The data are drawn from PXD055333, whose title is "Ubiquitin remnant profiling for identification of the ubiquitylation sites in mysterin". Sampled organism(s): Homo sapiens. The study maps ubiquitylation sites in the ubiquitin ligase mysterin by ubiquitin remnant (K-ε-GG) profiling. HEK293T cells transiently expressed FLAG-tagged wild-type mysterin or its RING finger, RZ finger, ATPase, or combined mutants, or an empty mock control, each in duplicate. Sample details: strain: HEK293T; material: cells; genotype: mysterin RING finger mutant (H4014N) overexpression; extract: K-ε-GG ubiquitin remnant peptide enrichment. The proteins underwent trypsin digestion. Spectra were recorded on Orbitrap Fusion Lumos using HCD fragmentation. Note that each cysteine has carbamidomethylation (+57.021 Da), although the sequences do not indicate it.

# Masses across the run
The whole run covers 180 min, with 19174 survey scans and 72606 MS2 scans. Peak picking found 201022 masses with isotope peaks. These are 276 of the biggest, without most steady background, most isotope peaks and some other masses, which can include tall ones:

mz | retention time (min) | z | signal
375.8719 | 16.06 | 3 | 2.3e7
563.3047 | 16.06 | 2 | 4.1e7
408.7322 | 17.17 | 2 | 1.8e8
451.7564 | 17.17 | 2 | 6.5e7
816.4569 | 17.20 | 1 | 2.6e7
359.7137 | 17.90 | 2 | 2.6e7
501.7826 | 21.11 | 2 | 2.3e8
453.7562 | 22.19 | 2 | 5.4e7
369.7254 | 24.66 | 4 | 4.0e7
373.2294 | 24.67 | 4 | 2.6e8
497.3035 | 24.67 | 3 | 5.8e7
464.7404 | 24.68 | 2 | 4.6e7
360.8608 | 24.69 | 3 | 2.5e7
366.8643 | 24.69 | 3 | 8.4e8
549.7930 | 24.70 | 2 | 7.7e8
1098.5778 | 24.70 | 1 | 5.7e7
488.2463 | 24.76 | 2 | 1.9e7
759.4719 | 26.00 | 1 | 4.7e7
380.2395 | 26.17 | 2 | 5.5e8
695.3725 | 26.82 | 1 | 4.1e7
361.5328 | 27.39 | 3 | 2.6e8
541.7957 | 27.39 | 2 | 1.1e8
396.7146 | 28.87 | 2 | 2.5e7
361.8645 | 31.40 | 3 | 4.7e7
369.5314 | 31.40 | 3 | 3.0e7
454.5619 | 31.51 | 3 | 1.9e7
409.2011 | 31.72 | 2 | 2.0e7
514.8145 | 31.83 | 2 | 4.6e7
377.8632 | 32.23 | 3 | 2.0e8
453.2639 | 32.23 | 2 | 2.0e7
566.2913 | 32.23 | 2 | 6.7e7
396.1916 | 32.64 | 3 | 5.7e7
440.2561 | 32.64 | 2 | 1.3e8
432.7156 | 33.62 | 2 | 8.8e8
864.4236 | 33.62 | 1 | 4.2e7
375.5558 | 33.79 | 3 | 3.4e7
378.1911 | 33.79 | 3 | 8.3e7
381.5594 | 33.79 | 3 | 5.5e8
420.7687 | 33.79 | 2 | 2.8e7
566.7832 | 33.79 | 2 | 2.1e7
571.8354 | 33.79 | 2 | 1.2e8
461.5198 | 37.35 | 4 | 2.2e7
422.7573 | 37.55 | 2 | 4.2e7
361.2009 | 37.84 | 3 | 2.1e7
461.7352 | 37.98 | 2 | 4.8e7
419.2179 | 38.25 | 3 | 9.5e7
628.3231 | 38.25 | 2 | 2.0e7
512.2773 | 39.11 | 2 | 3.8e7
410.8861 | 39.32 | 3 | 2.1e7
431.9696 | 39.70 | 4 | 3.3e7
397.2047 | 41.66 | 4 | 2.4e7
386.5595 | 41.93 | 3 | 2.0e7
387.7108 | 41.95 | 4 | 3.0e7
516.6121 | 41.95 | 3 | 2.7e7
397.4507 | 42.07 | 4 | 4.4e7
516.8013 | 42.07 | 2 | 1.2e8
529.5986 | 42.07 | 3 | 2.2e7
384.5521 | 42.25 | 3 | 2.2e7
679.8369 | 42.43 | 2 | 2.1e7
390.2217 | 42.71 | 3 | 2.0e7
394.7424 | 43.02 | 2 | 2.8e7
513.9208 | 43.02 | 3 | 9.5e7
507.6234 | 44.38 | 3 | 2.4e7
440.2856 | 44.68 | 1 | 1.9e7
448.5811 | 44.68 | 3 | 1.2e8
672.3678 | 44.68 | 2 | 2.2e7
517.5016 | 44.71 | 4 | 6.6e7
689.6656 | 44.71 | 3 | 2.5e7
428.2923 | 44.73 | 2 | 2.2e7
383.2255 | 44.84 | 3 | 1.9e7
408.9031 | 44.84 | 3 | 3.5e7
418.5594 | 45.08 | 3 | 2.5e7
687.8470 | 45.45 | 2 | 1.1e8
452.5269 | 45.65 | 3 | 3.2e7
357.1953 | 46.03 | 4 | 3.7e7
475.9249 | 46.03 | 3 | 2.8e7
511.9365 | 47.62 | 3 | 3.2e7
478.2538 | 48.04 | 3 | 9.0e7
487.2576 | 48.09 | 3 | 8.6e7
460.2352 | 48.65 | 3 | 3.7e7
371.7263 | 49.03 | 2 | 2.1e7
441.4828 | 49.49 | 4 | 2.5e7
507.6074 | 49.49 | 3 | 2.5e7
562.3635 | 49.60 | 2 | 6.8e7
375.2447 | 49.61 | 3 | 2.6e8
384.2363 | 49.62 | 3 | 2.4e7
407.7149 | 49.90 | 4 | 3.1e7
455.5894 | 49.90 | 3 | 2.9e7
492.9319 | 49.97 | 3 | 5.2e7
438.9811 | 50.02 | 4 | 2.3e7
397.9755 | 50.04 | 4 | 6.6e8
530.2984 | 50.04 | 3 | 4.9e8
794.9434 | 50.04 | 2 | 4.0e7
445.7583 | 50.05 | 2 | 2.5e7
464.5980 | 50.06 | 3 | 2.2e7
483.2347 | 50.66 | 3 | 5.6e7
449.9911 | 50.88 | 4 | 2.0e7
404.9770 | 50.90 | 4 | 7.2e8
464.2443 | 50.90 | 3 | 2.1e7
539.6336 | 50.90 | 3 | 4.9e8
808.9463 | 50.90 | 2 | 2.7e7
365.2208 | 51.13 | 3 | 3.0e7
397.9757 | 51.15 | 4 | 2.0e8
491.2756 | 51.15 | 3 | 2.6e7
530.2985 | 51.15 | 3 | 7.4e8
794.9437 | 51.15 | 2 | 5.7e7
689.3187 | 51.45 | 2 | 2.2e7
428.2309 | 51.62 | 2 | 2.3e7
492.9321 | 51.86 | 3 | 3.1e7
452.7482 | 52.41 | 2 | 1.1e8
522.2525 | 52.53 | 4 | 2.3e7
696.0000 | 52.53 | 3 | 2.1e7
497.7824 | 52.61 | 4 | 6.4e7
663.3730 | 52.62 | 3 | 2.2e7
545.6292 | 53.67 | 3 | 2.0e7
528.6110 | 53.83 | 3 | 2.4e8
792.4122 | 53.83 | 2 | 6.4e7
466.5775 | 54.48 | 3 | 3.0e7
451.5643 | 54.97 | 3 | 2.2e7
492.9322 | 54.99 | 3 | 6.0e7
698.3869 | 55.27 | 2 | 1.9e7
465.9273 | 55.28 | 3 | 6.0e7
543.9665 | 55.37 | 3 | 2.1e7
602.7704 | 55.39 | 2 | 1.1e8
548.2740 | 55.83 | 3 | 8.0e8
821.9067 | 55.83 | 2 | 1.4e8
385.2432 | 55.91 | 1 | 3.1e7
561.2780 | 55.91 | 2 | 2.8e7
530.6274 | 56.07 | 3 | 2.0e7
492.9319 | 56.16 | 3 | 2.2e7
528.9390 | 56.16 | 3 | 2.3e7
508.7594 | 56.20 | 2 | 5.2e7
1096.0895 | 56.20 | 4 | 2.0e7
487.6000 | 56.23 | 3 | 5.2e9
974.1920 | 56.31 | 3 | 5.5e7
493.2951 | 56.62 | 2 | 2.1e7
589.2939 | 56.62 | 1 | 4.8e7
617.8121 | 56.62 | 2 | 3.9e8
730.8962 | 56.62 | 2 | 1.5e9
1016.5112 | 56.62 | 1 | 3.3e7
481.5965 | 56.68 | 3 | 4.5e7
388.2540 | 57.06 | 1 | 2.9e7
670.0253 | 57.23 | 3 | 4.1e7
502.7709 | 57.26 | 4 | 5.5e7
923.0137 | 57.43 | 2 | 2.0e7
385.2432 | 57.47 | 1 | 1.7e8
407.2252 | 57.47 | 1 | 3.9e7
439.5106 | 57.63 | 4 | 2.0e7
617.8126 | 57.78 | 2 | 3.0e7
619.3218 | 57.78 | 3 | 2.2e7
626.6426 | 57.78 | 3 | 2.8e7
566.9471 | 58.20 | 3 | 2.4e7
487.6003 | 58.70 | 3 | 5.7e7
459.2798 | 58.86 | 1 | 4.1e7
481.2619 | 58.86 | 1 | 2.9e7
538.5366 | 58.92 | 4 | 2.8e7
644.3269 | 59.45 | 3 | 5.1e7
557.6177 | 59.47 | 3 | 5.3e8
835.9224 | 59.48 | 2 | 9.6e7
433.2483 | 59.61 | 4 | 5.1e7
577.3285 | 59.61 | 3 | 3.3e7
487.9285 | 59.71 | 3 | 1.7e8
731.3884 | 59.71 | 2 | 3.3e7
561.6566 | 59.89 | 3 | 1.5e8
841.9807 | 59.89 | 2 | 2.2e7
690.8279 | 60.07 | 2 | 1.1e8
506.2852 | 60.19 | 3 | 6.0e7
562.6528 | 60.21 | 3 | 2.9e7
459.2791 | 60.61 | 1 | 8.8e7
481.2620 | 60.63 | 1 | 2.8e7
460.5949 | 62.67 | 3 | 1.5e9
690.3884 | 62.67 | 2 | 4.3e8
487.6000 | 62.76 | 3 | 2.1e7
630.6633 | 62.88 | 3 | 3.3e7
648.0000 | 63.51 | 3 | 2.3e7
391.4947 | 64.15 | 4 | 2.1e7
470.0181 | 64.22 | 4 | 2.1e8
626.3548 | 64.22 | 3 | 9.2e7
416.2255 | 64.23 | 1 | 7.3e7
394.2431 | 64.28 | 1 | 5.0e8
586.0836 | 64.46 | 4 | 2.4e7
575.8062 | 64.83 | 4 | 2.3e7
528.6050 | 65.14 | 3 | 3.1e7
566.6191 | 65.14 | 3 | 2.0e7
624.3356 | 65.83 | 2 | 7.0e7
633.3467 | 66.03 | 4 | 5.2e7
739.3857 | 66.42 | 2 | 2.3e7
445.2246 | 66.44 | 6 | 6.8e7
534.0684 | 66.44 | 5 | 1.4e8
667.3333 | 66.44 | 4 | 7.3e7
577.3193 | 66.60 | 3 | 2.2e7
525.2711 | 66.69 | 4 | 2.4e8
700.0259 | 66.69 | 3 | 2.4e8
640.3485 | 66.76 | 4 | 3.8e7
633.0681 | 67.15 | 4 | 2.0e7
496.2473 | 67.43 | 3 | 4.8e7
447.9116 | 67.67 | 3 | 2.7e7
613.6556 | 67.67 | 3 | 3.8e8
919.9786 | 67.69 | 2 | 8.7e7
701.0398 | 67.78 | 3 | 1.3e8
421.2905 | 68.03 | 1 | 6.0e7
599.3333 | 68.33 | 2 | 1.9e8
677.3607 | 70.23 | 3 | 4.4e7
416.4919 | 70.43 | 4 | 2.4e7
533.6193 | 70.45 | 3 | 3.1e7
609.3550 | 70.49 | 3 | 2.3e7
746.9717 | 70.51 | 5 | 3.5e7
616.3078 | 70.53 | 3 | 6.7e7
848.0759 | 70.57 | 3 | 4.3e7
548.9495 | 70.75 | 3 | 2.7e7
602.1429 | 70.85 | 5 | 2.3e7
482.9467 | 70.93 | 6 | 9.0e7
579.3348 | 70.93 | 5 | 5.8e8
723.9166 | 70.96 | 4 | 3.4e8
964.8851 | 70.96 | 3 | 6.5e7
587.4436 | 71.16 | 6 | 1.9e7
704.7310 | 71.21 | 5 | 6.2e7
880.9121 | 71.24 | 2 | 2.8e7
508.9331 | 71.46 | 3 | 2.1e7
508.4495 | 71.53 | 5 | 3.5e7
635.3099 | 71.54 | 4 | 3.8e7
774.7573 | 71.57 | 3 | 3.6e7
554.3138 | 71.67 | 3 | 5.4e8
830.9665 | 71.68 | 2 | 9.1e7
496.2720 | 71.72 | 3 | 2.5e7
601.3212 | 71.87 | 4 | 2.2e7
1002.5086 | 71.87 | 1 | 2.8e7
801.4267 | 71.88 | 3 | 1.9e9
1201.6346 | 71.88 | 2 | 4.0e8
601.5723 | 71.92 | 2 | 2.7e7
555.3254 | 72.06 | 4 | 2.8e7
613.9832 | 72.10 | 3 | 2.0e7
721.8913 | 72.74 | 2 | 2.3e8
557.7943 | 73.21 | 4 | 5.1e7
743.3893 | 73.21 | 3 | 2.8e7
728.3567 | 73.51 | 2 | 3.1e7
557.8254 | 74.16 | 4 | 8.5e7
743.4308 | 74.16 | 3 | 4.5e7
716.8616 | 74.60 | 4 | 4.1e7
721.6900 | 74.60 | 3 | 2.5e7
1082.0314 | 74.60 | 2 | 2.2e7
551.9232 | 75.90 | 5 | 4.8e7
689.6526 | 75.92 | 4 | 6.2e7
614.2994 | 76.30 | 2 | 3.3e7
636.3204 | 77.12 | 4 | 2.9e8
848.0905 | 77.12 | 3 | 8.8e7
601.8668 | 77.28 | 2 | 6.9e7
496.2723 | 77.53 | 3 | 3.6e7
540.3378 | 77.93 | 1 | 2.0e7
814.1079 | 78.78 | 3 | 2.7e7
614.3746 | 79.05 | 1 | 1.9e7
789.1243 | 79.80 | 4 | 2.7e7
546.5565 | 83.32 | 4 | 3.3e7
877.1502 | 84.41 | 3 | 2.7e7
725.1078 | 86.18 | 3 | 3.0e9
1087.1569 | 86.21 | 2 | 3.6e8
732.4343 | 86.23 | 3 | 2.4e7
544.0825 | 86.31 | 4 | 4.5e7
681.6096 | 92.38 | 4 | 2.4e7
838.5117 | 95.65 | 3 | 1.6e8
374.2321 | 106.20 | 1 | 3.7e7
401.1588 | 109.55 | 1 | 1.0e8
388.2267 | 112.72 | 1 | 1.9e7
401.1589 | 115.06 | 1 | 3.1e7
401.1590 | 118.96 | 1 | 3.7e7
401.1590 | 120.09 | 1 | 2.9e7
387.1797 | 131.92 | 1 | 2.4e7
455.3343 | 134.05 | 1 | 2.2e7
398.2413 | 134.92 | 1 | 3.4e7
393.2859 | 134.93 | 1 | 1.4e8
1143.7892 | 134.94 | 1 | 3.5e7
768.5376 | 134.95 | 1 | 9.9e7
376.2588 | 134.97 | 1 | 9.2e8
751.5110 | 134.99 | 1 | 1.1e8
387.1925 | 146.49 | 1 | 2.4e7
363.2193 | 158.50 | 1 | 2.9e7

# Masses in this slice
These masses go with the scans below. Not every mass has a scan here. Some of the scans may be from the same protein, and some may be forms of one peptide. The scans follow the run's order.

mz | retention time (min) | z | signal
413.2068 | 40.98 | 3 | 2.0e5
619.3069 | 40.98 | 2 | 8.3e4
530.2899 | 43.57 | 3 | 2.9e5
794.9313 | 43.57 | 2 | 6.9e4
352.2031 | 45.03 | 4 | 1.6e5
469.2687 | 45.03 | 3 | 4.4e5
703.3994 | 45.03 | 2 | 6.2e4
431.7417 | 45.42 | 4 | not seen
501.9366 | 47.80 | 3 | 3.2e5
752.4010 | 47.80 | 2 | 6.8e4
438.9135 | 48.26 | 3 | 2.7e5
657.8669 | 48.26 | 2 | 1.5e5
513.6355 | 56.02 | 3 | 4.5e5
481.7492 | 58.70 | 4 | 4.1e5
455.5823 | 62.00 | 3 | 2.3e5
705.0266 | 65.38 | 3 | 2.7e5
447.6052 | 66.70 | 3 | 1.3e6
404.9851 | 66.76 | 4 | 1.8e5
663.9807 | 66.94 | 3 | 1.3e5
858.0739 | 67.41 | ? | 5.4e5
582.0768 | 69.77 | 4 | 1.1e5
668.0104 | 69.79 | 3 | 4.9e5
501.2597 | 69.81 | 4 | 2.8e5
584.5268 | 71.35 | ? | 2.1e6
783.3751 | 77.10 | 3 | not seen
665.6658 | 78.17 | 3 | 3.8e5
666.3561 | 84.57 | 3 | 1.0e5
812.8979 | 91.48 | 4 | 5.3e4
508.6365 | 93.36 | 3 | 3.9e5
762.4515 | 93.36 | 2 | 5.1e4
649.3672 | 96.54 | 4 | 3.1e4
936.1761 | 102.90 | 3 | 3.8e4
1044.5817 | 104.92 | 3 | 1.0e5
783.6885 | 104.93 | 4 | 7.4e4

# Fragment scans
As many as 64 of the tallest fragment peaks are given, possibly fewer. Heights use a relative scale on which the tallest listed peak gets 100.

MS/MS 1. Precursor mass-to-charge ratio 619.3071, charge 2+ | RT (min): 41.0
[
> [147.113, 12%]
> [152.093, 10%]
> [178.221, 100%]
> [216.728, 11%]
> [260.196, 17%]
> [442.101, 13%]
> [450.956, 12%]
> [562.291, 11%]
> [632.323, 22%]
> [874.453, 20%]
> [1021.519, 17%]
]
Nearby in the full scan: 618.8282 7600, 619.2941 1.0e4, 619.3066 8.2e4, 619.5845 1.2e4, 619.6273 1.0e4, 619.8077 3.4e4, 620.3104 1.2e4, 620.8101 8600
ID: TDFK(+114.04)EQDIK (very high)
Annotation: 632.323 -> y5 | 874.453 -> y6 | 1021.519 -> y7 | 260.196 -> y2 | 147.113 -> y1

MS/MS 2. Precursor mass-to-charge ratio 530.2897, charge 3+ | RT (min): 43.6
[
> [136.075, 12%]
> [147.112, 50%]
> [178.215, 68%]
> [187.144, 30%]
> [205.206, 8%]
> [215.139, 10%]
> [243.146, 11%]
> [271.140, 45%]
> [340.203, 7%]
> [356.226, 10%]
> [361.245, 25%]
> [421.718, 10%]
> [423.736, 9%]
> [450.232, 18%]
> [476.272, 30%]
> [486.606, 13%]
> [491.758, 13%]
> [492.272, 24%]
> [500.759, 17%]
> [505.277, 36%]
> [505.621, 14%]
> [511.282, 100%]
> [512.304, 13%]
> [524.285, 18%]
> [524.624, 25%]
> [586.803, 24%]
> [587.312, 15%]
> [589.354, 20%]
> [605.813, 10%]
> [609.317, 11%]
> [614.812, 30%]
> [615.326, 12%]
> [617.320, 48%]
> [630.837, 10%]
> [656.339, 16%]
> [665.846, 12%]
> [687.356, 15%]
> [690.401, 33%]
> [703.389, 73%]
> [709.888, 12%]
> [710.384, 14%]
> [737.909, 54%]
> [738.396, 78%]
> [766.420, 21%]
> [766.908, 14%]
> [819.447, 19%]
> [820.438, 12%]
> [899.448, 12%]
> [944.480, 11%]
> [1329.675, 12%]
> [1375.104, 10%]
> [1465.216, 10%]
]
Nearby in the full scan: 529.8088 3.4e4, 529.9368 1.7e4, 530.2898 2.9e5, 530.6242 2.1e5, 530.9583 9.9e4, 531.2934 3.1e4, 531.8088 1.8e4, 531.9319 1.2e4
ID: LK(+114.04)REEETLDTIK (very high)
Annotation: 738.396 -> y11++ | 147.112 -> y1 | 617.320 -> y10++ | 690.401 -> y6 | 614.812 -> b9++ | 476.272 -> y4 | 361.245 -> y3 | 524.624 -> p-NH3+++ | 589.354 -> y5 | 819.447 -> y7 | 450.232 -> b6++ | 524.285 -> p-H2O+++ | 500.759 -> b7++ | 656.339 -> b10-H2O++ | 491.758 -> b7-H2O++ | 1329.675 -> b10 | 899.448 -> b6 | 605.813 -> b9-H2O++ | 356.226 -> b2

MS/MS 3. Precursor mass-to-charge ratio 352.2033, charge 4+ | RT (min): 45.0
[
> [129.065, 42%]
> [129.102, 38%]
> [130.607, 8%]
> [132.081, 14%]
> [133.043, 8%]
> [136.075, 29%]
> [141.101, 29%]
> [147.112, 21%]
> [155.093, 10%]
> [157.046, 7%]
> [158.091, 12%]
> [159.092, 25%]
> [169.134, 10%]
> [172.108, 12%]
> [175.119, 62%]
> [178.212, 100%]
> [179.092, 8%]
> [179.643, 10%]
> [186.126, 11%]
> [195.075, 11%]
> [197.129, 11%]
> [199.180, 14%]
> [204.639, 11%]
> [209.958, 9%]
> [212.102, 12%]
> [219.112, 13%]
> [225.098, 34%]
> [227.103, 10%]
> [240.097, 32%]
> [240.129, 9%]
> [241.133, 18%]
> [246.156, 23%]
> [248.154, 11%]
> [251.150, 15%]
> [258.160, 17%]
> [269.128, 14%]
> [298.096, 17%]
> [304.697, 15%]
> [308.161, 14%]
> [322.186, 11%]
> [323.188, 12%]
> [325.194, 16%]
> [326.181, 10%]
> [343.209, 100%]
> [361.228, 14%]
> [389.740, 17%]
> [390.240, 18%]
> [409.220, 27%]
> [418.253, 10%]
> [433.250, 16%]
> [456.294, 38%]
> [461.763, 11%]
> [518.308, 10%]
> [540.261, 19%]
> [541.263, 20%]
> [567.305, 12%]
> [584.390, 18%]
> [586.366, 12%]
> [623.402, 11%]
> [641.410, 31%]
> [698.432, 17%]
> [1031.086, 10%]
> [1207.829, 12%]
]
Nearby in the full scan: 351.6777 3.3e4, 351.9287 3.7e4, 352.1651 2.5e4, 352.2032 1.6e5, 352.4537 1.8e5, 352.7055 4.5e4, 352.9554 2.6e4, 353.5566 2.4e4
ID: EQLLSHK(+114.04)LPAR (very high)
Annotation: 343.209 -> y3 | 175.119 -> y1 | 456.294 -> y4 | 240.097 -> b2-H2O | 246.156 -> y2 | 698.432 -> y5 | 172.108 -> y3++ | 158.091 -> y1-NH3 | 461.763 -> y7++ | 326.181 -> y3-NH3 | 418.253 -> y6++ | 518.308 -> y8++

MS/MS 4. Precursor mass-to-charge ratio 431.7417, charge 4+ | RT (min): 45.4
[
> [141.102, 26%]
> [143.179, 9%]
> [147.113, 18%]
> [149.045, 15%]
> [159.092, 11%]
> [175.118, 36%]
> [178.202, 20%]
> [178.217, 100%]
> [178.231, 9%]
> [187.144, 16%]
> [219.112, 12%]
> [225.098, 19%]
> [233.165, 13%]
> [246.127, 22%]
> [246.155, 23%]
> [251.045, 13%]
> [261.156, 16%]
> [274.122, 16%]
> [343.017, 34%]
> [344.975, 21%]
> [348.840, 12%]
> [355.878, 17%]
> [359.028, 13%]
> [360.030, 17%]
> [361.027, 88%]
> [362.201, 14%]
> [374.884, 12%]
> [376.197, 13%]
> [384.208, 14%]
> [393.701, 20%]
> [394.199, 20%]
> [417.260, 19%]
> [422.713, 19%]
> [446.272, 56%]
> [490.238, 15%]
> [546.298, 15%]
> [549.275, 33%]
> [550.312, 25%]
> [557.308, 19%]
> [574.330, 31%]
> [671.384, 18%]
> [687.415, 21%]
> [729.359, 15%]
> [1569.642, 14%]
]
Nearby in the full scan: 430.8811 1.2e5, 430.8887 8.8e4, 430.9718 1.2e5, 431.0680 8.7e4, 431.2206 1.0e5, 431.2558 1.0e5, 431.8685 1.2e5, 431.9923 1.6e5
ID: SHKDEVVK(+114.04)IQSLAR (moderate); or SHK(+114.04)DEVVKIQSLAR (very low)
Annotation, taking the likeliest candidate: 446.272 -> y4 | 175.118 -> y1 | 574.330 -> y5 | 246.155 -> y2 | 687.415 -> y6 | 225.098 -> b2 | 557.308 -> y5-NH3 | 384.208 -> b9+++

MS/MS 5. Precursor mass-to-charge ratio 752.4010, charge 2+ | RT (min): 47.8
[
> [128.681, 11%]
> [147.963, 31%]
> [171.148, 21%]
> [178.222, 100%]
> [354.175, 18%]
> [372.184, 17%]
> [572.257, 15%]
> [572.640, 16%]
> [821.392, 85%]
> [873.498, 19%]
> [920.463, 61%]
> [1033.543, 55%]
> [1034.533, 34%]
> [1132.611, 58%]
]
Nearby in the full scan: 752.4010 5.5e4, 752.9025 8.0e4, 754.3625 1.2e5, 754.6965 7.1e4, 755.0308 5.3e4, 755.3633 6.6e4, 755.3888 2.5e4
ID: EK(+114.04)VLVTTNVCAR (high)
Annotation: 821.392 -> y7 | 920.463 -> y8 | 1132.611 -> y10 | 1033.543 -> y9 | 354.175 -> b2-H2O | 372.184 -> b2

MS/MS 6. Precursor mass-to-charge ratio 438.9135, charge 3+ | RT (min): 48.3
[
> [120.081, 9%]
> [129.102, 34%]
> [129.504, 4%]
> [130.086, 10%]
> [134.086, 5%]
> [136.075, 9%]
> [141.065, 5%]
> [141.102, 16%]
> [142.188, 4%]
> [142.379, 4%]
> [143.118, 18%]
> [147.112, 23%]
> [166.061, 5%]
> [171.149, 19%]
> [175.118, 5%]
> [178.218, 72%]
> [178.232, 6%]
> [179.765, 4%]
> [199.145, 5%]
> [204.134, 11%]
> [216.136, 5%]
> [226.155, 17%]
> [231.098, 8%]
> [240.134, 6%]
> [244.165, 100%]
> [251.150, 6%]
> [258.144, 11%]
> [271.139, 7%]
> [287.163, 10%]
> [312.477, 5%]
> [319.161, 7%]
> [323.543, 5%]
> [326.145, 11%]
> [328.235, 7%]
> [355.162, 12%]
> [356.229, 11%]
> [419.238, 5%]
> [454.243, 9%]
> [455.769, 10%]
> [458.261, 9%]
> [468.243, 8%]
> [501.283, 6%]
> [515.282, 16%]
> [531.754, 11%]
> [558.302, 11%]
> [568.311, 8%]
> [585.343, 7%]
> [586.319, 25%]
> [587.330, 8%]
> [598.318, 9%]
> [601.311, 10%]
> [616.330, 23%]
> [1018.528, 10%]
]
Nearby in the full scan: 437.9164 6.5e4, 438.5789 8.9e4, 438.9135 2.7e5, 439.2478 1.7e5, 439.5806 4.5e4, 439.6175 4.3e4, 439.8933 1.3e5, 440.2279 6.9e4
ID: K(+114.04)LTELGTVDPK (very high)
Annotation: 244.165 -> y2 | 129.102 -> y1-H2O | 586.319 -> b4 | 616.330 -> y6 | 147.112 -> y1 | 226.155 -> y2-H2O | 356.229 -> b2 | 258.144 -> int(GTV) | 130.086 -> y1-NH3 | 458.261 -> y4 | 598.318 -> y6-H2O | 568.311 -> b4-H2O | 328.235 -> a2 | 240.134 -> int(GTV-H2O)

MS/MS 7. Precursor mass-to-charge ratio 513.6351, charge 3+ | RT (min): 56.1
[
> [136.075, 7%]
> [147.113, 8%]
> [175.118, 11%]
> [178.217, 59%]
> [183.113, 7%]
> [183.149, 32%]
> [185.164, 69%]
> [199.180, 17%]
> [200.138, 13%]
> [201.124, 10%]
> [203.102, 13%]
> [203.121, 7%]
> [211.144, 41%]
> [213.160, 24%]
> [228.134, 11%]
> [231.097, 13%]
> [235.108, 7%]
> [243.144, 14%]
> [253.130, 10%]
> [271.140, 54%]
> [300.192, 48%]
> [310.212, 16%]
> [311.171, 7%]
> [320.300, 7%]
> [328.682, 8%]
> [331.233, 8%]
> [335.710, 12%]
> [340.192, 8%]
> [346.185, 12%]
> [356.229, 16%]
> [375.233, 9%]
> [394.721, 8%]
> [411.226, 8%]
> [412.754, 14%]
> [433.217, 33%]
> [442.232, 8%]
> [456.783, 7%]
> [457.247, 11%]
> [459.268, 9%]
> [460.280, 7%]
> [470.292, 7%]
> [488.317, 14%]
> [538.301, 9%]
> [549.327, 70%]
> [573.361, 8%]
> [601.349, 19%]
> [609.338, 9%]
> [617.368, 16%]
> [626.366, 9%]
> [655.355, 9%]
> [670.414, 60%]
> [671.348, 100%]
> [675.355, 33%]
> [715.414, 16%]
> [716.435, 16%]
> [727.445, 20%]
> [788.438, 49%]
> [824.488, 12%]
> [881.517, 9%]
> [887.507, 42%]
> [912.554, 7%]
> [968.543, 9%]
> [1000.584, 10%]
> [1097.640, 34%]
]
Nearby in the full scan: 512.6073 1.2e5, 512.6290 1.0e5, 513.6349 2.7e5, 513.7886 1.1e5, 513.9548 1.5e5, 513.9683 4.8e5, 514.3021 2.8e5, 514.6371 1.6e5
ID: QSIVQAK(+114.04)PLEIAK (high)
Annotation: 670.414 -> y6 | 200.138 -> y2-H2O | 335.710 -> y6++ | 201.124 -> y2-NH3 | 538.301 -> b5-H2O | 609.338 -> b6-H2O | 411.226 -> b4-NH3 | 147.113 -> y1 | 573.361 -> y5 | 331.233 -> y3 | 456.783 -> y7++ | 912.554 -> y7 | 460.280 -> y4 | 311.171 -> b3-H2O

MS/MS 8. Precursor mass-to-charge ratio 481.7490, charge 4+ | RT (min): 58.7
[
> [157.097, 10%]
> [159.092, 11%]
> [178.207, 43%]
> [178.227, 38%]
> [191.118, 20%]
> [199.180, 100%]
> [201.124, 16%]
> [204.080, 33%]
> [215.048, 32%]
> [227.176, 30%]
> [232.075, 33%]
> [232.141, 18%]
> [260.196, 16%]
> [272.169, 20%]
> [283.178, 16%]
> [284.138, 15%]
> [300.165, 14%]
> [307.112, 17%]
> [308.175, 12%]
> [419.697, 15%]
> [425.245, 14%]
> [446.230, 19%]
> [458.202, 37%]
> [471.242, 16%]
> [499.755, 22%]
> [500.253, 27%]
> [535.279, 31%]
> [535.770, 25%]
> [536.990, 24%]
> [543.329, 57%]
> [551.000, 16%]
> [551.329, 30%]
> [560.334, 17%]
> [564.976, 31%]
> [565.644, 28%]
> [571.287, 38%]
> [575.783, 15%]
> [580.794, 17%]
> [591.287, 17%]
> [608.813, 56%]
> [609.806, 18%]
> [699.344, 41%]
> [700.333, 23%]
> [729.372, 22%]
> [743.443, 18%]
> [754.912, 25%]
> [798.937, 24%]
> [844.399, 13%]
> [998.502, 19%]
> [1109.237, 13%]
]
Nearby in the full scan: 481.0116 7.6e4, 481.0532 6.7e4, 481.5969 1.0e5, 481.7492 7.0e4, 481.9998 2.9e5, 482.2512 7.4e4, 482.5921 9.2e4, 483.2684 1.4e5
ID: ACPSSDK(+114.04)HALVTPWLK (high)
Annotation: 543.329 -> y4 | 232.075 -> b2 | 204.080 -> a2 | 564.976 -> y14+++ | 754.912 -> y12++ | 272.169 -> y4++ | 743.443 -> y6 | 260.196 -> y2 | 159.092 -> Imm-W

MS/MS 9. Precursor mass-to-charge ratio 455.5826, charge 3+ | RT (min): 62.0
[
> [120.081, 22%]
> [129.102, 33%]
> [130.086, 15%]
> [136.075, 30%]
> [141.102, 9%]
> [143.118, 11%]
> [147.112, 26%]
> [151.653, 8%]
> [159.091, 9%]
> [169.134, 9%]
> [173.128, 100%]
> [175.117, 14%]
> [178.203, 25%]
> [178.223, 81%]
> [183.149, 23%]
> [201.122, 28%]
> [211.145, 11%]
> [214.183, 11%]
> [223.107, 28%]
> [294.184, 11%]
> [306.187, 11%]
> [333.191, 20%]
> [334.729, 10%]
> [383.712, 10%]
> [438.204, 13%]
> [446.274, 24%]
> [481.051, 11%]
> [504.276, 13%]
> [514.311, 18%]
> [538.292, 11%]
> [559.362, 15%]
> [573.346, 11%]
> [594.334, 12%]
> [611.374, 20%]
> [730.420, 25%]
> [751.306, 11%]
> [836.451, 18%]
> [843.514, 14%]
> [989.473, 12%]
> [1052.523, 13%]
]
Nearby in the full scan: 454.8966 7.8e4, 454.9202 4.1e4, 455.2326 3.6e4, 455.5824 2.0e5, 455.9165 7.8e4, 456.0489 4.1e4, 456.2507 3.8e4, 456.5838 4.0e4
ID: SLLSQNK(+114.04)FWK (high)
Annotation: 173.128 -> a2 | 129.102 -> y1-H2O | 201.122 -> b2 | 147.112 -> y1 | 120.081 -> Imm-F | 333.191 -> y2 | 836.451 -> y5 | 130.086 -> y1-NH3 | 159.091 -> Imm-W

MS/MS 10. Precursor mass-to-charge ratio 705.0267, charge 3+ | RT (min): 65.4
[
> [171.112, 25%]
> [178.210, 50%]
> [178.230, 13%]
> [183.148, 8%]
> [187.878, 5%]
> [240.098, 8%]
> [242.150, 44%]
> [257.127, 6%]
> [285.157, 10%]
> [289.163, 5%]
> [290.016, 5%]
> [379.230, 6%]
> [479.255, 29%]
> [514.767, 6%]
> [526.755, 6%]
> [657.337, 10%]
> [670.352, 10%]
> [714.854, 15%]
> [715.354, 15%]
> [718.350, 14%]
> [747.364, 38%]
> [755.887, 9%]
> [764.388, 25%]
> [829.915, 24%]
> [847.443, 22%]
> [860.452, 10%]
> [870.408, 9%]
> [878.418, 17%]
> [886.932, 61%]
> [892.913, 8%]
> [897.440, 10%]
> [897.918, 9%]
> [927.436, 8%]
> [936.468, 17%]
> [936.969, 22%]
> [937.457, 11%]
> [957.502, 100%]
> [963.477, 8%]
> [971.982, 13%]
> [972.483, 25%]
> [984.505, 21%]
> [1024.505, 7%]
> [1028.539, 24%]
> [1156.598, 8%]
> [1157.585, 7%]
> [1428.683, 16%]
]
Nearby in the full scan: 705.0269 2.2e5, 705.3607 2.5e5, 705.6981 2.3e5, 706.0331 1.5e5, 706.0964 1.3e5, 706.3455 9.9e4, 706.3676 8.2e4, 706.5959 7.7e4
ID: GLAVNMVDSK(+114.04)HSMNILNR (very high)
Annotation: 886.932 -> y14++ | 242.150 -> b3 | 764.388 -> y12++ | 171.112 -> b2 | 972.483 -> y16++ isotope | 1028.539 -> y17++ | 829.915 -> y13++ | 847.443 -> y7 | 936.969 -> y15++ isotope | 984.505 -> y8 | 936.468 -> y15++ | 878.418 -> y14-NH3++ | 1428.683 -> y11 | 715.354 -> y11++ isotope | 714.854 -> y11++ | 971.982 -> y16++ | 285.157 -> int(AVN) | 657.337 -> y10++ | 870.408 -> b9-NH3 | 755.887 -> y12-NH3++ | 963.477 -> y16-NH3++ | 289.163 -> y2

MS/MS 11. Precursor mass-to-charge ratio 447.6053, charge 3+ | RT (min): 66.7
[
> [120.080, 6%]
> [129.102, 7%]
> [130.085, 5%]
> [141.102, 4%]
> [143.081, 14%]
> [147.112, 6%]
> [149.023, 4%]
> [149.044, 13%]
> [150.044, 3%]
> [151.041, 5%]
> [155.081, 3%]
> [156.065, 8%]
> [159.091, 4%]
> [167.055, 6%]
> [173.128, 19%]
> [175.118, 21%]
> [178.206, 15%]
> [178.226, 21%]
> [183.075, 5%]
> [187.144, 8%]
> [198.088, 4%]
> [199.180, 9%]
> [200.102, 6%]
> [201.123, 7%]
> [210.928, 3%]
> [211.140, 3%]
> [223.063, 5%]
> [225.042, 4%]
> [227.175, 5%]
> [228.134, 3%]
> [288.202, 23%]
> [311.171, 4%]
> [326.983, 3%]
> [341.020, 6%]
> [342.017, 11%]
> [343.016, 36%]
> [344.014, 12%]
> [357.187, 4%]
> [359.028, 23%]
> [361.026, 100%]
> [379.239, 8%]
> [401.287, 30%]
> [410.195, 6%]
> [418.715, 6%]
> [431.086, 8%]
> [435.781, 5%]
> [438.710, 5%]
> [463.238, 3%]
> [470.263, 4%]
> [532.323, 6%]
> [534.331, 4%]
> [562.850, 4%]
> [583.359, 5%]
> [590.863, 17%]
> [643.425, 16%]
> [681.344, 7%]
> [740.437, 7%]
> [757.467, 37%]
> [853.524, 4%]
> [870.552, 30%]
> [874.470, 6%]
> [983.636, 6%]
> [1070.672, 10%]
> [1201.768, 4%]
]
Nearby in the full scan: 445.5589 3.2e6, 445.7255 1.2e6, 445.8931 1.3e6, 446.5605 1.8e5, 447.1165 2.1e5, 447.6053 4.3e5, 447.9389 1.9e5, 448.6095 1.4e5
ID: AAQSLLNK(+114.04)LIR (very high)
Annotation: 757.467 -> y5 | 401.287 -> y3 | 870.552 -> y6 | 288.202 -> y2 | 175.118 -> y1 | 590.863 -> y9-H2O++ | 643.425 -> y4 | 143.081 -> b2 | 1070.672 -> y8 | 379.239 -> y5++ | 740.437 -> y5-NH3 | 983.636 -> y7 | 583.359 -> int(LLNK(+114.04)) | 435.781 -> y6++ | 853.524 -> y6-NH3

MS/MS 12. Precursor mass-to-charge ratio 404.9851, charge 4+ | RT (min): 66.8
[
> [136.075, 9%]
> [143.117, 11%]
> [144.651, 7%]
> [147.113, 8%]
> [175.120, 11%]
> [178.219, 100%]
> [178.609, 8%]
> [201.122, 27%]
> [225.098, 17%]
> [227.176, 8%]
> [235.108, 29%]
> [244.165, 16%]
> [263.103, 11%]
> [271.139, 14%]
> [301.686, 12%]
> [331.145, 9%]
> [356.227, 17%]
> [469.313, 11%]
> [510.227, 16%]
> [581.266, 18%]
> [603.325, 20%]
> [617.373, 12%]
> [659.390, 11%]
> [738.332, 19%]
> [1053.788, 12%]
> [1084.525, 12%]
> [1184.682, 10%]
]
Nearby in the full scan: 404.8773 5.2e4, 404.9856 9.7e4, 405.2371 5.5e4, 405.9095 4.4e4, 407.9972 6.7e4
ID: LK(+114.04)LIDFGLCAKPK (high)
Annotation: 603.325 -> y5 | 356.227 -> b2 | 244.165 -> y2 | 469.313 -> b3 | 147.113 -> y1

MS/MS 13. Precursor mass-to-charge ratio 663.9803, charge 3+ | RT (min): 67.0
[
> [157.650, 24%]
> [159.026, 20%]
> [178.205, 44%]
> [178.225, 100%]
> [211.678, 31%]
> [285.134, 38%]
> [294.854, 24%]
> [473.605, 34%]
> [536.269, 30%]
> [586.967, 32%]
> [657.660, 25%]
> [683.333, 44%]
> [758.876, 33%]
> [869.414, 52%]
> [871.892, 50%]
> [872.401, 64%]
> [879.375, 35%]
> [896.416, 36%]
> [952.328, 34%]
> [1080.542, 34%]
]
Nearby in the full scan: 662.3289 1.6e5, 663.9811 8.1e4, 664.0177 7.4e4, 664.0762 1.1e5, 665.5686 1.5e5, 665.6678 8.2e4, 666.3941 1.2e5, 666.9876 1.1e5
ID: FHSACLYK(+114.04)WFTSSNK (high)
Annotation: 869.414 -> y7 | 683.333 -> y6 | 285.134 -> b2 | 879.375 -> b7 | 536.269 -> y5

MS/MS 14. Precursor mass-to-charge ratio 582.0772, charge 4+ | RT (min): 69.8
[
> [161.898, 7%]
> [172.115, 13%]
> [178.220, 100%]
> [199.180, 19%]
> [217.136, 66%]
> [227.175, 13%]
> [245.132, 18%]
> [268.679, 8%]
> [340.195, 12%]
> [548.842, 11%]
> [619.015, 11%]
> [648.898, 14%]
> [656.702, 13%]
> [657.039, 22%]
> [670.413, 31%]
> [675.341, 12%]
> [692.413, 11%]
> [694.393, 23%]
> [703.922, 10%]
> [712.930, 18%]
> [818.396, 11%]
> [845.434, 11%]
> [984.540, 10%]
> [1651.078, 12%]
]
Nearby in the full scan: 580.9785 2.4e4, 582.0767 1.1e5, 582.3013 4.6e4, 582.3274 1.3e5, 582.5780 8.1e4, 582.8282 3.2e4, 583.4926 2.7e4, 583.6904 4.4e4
ID: MLLGDEK(+114.04)QSIVQAKPLEIAK (high)
Annotation: 217.136 -> a2 | 670.413 -> y6 | 694.393 -> y18+++ | 657.039 -> y17+++ isotope | 199.180 -> int(LL-CO) | 245.132 -> b2 | 712.930 -> y13++ | 648.898 -> y12++ | 227.175 -> int(LL) | 656.702 -> y17+++ | 548.842 -> y10++ | 703.922 -> y13-H2O++ | 984.540 -> y17++

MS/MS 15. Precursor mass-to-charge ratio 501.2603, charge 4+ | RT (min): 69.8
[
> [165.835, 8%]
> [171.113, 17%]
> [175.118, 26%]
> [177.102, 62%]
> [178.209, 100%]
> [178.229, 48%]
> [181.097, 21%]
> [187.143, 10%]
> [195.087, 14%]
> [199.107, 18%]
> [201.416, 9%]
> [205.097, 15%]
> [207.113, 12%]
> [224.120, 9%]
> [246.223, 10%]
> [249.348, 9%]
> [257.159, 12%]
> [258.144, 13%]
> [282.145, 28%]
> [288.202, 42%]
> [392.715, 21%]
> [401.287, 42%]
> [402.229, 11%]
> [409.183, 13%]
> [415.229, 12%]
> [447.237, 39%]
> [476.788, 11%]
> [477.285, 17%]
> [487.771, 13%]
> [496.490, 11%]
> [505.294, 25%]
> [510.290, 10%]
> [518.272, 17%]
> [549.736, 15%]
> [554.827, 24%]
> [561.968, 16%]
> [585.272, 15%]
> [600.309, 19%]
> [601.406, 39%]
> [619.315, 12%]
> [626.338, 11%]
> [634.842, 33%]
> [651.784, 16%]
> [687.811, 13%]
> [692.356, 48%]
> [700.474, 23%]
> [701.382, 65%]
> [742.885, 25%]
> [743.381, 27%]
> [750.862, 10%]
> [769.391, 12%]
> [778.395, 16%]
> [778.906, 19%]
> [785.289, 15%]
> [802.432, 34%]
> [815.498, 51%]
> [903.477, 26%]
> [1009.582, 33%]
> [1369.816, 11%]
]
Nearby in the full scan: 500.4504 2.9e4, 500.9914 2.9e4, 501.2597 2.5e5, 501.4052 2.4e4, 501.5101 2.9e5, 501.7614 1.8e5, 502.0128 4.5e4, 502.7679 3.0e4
ID: GFK(+114.04)ATDCVGHDVVTLLR (very high)
Annotation: 177.102 -> a2 | 815.498 -> y7 | 692.356 -> y12++ | 288.202 -> y2 | 401.287 -> y3 | 601.406 -> y5 | 447.237 -> b3 | 1009.582 -> y9 | 634.842 -> y11++ | 743.381 -> y13++ isotope | 175.118 -> y1 | 505.294 -> y9++ | 742.885 -> y13++ | 554.827 -> y10++ | 700.474 -> y6 | 518.272 -> b4 | 651.784 -> b11++ | 778.395 -> y14++ | 205.097 -> b2 | 585.272 -> b10-H2O++ | 195.087 -> int(GH) | 409.183 -> int(VGHD) | 619.315 -> b5 | 415.229 -> int(K(+114.04)AT) | 769.391 -> y14-H2O++ | 476.788 -> y8++ | 626.338 -> y11-NH3++ | 750.862 -> b13++ | 224.120 -> b3++

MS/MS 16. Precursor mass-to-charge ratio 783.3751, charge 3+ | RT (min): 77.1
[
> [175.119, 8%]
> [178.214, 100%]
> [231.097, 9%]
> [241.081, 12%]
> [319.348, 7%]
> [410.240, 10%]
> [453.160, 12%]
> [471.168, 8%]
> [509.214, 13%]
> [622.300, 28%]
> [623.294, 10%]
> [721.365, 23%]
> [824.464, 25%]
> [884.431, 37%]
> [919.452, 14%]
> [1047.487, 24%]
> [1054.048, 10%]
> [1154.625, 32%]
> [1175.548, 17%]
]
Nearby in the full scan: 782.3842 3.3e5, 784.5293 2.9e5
ID: EEETLDTIK(+114.04)QYYVLCSSR (high)
Annotation: 884.431 -> y7 | 622.300 -> y5 | 1047.487 -> y8 | 721.365 -> y6 | 1175.548 -> y9 | 509.214 -> y4 | 241.081 -> b2-H2O | 231.097 -> a2 | 471.168 -> b4-H2O | 175.119 -> y1

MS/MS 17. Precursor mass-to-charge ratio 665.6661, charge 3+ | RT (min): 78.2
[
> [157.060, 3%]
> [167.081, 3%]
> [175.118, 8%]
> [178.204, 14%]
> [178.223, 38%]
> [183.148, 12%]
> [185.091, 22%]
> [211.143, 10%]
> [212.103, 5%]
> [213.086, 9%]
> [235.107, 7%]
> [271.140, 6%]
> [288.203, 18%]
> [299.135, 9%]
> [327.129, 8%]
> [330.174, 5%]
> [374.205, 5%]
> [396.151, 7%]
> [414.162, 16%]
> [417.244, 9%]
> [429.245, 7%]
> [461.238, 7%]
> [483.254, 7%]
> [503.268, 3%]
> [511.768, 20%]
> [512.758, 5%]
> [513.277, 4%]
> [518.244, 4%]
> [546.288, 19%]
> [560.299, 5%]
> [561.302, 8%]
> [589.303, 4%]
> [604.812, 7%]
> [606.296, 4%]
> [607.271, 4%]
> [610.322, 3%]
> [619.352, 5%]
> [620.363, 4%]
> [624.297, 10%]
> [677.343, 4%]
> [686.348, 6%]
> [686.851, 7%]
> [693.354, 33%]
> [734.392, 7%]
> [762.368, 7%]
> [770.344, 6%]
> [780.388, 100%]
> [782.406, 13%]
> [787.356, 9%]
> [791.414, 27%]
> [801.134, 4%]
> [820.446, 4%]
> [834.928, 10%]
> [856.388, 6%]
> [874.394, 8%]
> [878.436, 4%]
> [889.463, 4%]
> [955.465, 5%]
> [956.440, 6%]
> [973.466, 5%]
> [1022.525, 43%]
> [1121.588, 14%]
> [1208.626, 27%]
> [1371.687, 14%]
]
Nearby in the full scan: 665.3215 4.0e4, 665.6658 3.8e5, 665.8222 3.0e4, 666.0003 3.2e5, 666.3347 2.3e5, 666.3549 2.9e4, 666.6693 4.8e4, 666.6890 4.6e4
ID: DPNSPLYSVK(+114.04)SFEELR (very high)
Annotation: 780.388 -> y6 | 1022.525 -> y7 | 693.354 -> y5 | 791.414 -> y12++ | 1208.626 -> y9 | 185.091 -> a2 | 511.768 -> y7++ | 546.288 -> y4 | 288.203 -> y2 | 414.162 -> b4 | 1121.588 -> y8 | 1371.687 -> y10 | 782.406 -> y12-H2O++ | 183.148 -> int(PL-CO) | 834.928 -> y13++ | 624.297 -> b6 | 211.143 -> int(PL) | 299.135 -> a3 | 417.244 -> y3 | 213.086 -> b2 | 787.356 -> b7 | 327.129 -> b3 | 561.302 -> y8++ | 175.118 -> y1 | 874.394 -> b8 | 686.851 -> y10++ isotope | 604.812 -> y9++ | 429.245 -> int(SVK(+114.04)) | 235.107 -> int(SF) | 396.151 -> b4-H2O | 461.238 -> int(SPLY) | 762.368 -> y6-H2O | 770.344 -> b7-NH3 | 856.388 -> b8-H2O | 956.440 -> b9-NH3 | 686.348 -> y10++ | 374.205 -> int(PLY) | 330.174 -> int(K(+114.04)S) | 973.466 -> b9 | 212.103 -> int(PN) | 677.343 -> y10-H2O++ | 607.271 -> b6-NH3 | 606.296 -> b6-H2O

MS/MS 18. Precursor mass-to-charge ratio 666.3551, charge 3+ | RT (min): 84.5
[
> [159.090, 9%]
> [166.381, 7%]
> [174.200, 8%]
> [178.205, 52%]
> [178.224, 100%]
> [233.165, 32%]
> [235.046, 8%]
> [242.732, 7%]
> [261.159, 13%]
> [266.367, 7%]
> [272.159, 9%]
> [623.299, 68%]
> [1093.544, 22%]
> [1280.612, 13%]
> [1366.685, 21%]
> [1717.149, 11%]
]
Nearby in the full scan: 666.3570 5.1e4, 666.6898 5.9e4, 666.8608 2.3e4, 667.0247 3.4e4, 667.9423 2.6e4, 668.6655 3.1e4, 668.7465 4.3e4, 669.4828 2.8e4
ID: FLSAIVSSVDK(+114.04)IPYGMR (high)
Annotation: 623.299 -> y5 | 233.165 -> a2 | 1093.544 -> y8 | 1366.685 -> y11 | 261.159 -> b2 | 272.159 -> int(LSA)

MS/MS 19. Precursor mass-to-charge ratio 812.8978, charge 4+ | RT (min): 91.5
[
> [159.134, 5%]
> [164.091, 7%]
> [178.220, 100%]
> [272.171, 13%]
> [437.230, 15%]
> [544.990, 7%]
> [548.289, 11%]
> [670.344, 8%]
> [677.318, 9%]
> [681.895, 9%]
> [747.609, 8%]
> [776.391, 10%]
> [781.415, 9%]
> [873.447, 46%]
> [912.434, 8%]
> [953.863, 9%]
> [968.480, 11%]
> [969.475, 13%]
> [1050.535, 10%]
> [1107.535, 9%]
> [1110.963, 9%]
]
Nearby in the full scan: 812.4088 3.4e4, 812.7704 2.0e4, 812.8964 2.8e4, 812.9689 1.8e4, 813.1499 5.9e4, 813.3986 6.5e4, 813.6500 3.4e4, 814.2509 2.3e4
ID: ISMK(+114.04)NLLNHPWIMQDYNYPVEWQSK (high)
Annotation: 873.447 -> y7 | 437.230 -> y7++ | 968.480 -> b15++ | 548.289 -> y4 | 776.391 -> y6 | 677.318 -> y5 | 781.415 -> b12++ | 670.344 -> b5-H2O

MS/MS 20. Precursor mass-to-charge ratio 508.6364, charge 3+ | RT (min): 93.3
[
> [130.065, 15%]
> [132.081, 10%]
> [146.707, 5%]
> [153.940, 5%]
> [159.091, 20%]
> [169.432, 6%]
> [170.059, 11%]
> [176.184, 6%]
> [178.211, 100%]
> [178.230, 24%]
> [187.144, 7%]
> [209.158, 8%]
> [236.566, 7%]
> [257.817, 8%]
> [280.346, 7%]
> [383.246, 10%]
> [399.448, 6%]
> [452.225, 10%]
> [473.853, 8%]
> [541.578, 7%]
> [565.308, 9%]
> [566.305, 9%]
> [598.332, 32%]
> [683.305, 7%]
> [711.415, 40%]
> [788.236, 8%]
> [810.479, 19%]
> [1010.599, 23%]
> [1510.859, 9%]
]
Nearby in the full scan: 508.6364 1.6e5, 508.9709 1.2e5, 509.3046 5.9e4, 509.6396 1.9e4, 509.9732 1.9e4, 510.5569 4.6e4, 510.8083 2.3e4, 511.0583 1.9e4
ID: WTLLSLVLSQHVK (high)
Annotation: 711.415 -> y6 | 598.332 -> y5 | 1010.599 -> y9 | 159.091 -> Imm-W | 810.479 -> y7 | 452.225 -> int(SQHV)

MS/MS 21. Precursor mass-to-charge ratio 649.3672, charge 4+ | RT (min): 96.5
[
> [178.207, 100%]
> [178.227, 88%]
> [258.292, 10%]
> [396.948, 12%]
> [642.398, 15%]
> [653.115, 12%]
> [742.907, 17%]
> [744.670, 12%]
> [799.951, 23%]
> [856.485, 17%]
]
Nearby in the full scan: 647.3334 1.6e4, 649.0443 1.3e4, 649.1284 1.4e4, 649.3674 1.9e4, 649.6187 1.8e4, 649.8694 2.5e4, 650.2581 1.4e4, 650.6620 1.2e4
ID: WLSPSSILLLQQMLQVDPKK(+114.04)R (very low); or WLSPSSILLLQQMLQVDPK(+114.04)KR (very low)
Annotation, taking the likeliest candidate: 856.485 -> y6 | 742.907 -> y11++ | 642.398 -> y4

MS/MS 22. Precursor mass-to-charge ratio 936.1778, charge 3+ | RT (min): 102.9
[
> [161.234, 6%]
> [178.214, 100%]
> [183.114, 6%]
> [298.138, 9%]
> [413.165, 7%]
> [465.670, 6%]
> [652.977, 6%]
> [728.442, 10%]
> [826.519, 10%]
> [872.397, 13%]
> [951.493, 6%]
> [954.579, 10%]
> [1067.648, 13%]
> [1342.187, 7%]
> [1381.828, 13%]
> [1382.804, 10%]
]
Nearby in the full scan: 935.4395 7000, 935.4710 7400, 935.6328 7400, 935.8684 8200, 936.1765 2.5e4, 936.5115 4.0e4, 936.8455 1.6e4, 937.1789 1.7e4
ID: ISEPEADVESVLGVSNLLQVLQK(+114.04)PK (low); or ISEPEADVESVLGVSNLLQVLQKPK(+114.04) (very low)
Annotation, taking the likeliest candidate: 1067.648 -> y8 | 1381.828 -> y11 | 954.579 -> y7 | 826.519 -> y6 | 298.138 -> int(PEA) | 413.165 -> int(PEAD) | 183.114 -> b2-H2O

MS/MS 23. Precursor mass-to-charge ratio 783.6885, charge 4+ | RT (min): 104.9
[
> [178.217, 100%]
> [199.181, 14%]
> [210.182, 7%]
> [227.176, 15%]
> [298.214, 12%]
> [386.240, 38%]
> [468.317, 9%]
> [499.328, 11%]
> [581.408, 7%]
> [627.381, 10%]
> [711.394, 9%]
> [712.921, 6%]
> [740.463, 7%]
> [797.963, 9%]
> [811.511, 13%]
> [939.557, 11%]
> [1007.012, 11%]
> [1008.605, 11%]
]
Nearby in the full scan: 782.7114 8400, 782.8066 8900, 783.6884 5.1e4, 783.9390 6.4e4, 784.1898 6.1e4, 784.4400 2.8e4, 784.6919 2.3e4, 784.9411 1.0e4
ID: ILAIGLINEALDEGDAQK(+114.04)TLQALQIPAAK (high)
Annotation: 386.240 -> y4 | 227.176 -> b2 | 199.181 -> a2 | 811.511 -> y8 | 298.214 -> b3 | 1008.605 -> b10 | 499.328 -> y5 | 939.557 -> y9 | 627.381 -> y6 | 797.963 -> y14++ | 468.317 -> b5 | 581.408 -> b6 | 740.463 -> y7

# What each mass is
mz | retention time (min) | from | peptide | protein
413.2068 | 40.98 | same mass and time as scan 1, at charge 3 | TDFK(+114.04)EQDIK | LTN1
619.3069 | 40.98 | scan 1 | TDFK(+114.04)EQDIK | LTN1
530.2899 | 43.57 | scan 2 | LK(+114.04)REEETLDTIK | DDX19A (or a close relative)
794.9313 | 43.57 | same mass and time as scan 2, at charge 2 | LK(+114.04)REEETLDTIK | DDX19A (or a close relative)
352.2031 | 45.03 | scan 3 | EQLLSHK(+114.04)LPAR | LTN1
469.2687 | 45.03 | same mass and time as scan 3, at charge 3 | EQLLSHK(+114.04)LPAR | LTN1
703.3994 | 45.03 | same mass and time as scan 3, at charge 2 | EQLLSHK(+114.04)LPAR | LTN1
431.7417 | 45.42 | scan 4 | SHKDEVVK(+114.04)IQSLAR (site uncertain) | IQGAP1
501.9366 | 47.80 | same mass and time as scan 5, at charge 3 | EK(+114.04)VLVTTNVCAR | DDX19A (or a close relative)
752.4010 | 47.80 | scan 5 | EK(+114.04)VLVTTNVCAR | DDX19A (or a close relative)
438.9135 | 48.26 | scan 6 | K(+114.04)LTELGTVDPK | IQGAP1
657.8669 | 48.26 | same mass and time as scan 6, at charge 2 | K(+114.04)LTELGTVDPK | IQGAP1
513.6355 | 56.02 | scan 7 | QSIVQAK(+114.04)PLEIAK | LTN1
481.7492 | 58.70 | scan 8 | ACPSSDK(+114.04)HALVTPWLK | LTN1
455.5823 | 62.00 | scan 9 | SLLSQNK(+114.04)FWK | LTN1
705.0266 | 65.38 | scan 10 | GLAVNMVDSK(+114.04)HSMNILNR | DDX19A (or a close relative)
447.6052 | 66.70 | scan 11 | AAQSLLNK(+114.04)LIR | DDX19A (or a close relative)
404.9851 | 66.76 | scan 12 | LK(+114.04)LIDFGLCAKPK | MELK
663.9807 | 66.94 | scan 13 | FHSACLYK(+114.04)WFTSSNK | LTN1
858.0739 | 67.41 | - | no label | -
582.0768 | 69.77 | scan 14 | MLLGDEK(+114.04)QSIVQAKPLEIAK | LTN1
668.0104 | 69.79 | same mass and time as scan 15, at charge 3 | GFK(+114.04)ATDCVGHDVVTLLR | HK1
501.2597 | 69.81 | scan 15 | GFK(+114.04)ATDCVGHDVVTLLR | HK1
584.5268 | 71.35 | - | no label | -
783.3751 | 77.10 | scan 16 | EEETLDTIK(+114.04)QYYVLCSSR | DDX19A (or a close relative)
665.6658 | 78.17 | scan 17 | DPNSPLYSVK(+114.04)SFEELR | DDX19A (or a close relative)
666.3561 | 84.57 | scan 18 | FLSAIVSSVDK(+114.04)IPYGMR | IQGAP1
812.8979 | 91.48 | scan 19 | ISMK(+114.04)NLLNHPWIMQDYNYPVEWQSK | MELK
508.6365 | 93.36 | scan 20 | WTLLSLVLSQHVK | LTN1
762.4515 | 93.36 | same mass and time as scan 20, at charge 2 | WTLLSLVLSQHVK | LTN1
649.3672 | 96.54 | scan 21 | WLSPSSILLLQQMLQVDPKK(+114.04)R (only a guess) | MELK, if the peptide is right
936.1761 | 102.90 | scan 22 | ISEPEADVESVLGVSNLLQVLQK(+114.04)PK (uncertain) | LTN1, if the peptide is right
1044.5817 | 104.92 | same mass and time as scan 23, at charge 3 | ILAIGLINEALDEGDAQK(+114.04)TLQALQIPAAK | IQGAP1
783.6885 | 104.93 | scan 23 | ILAIGLINEALDEGDAQK(+114.04)TLQALQIPAAK | IQGAP1

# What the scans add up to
- Scans 1, 3, 7, 8, 9, 13, 14 and 20: 8 peptides of E3 ubiquitin-protein ligase listerin (LTN1, O94822). These scans cover residues 253-262, 632-651, 722-737, 771-783, 984-992, 1356-1366 and 1741-1755 of its 1766 residues. Scan 22 may belong here too.
- Scans 2, 5, 10, 11, 16 and 17: 6 peptides of ATP-dependent RNA helicase DDX19A (DDX19A, Q9NUU7). These scans cover residues 56-66, 82-97, 296-316, 383-394 and 436-453 of its 478 residues. Each could also come from a close relative.
- Scans 4, 6, 18 and 23: 4 peptides of Ras GTPase-activating-like protein IQGAP1 (IQGAP1, P46940). These scans cover residues 539-567, 804-817, 1145-1161 and 1465-1475 of its 1657 residues.
- Scans 12 and 19: 2 peptides of Maternal embryonic leucine zipper kinase (MELK, Q14680). These scans cover residues 146-158 and 252-276 of its 651 residues. Scan 21 may belong here too.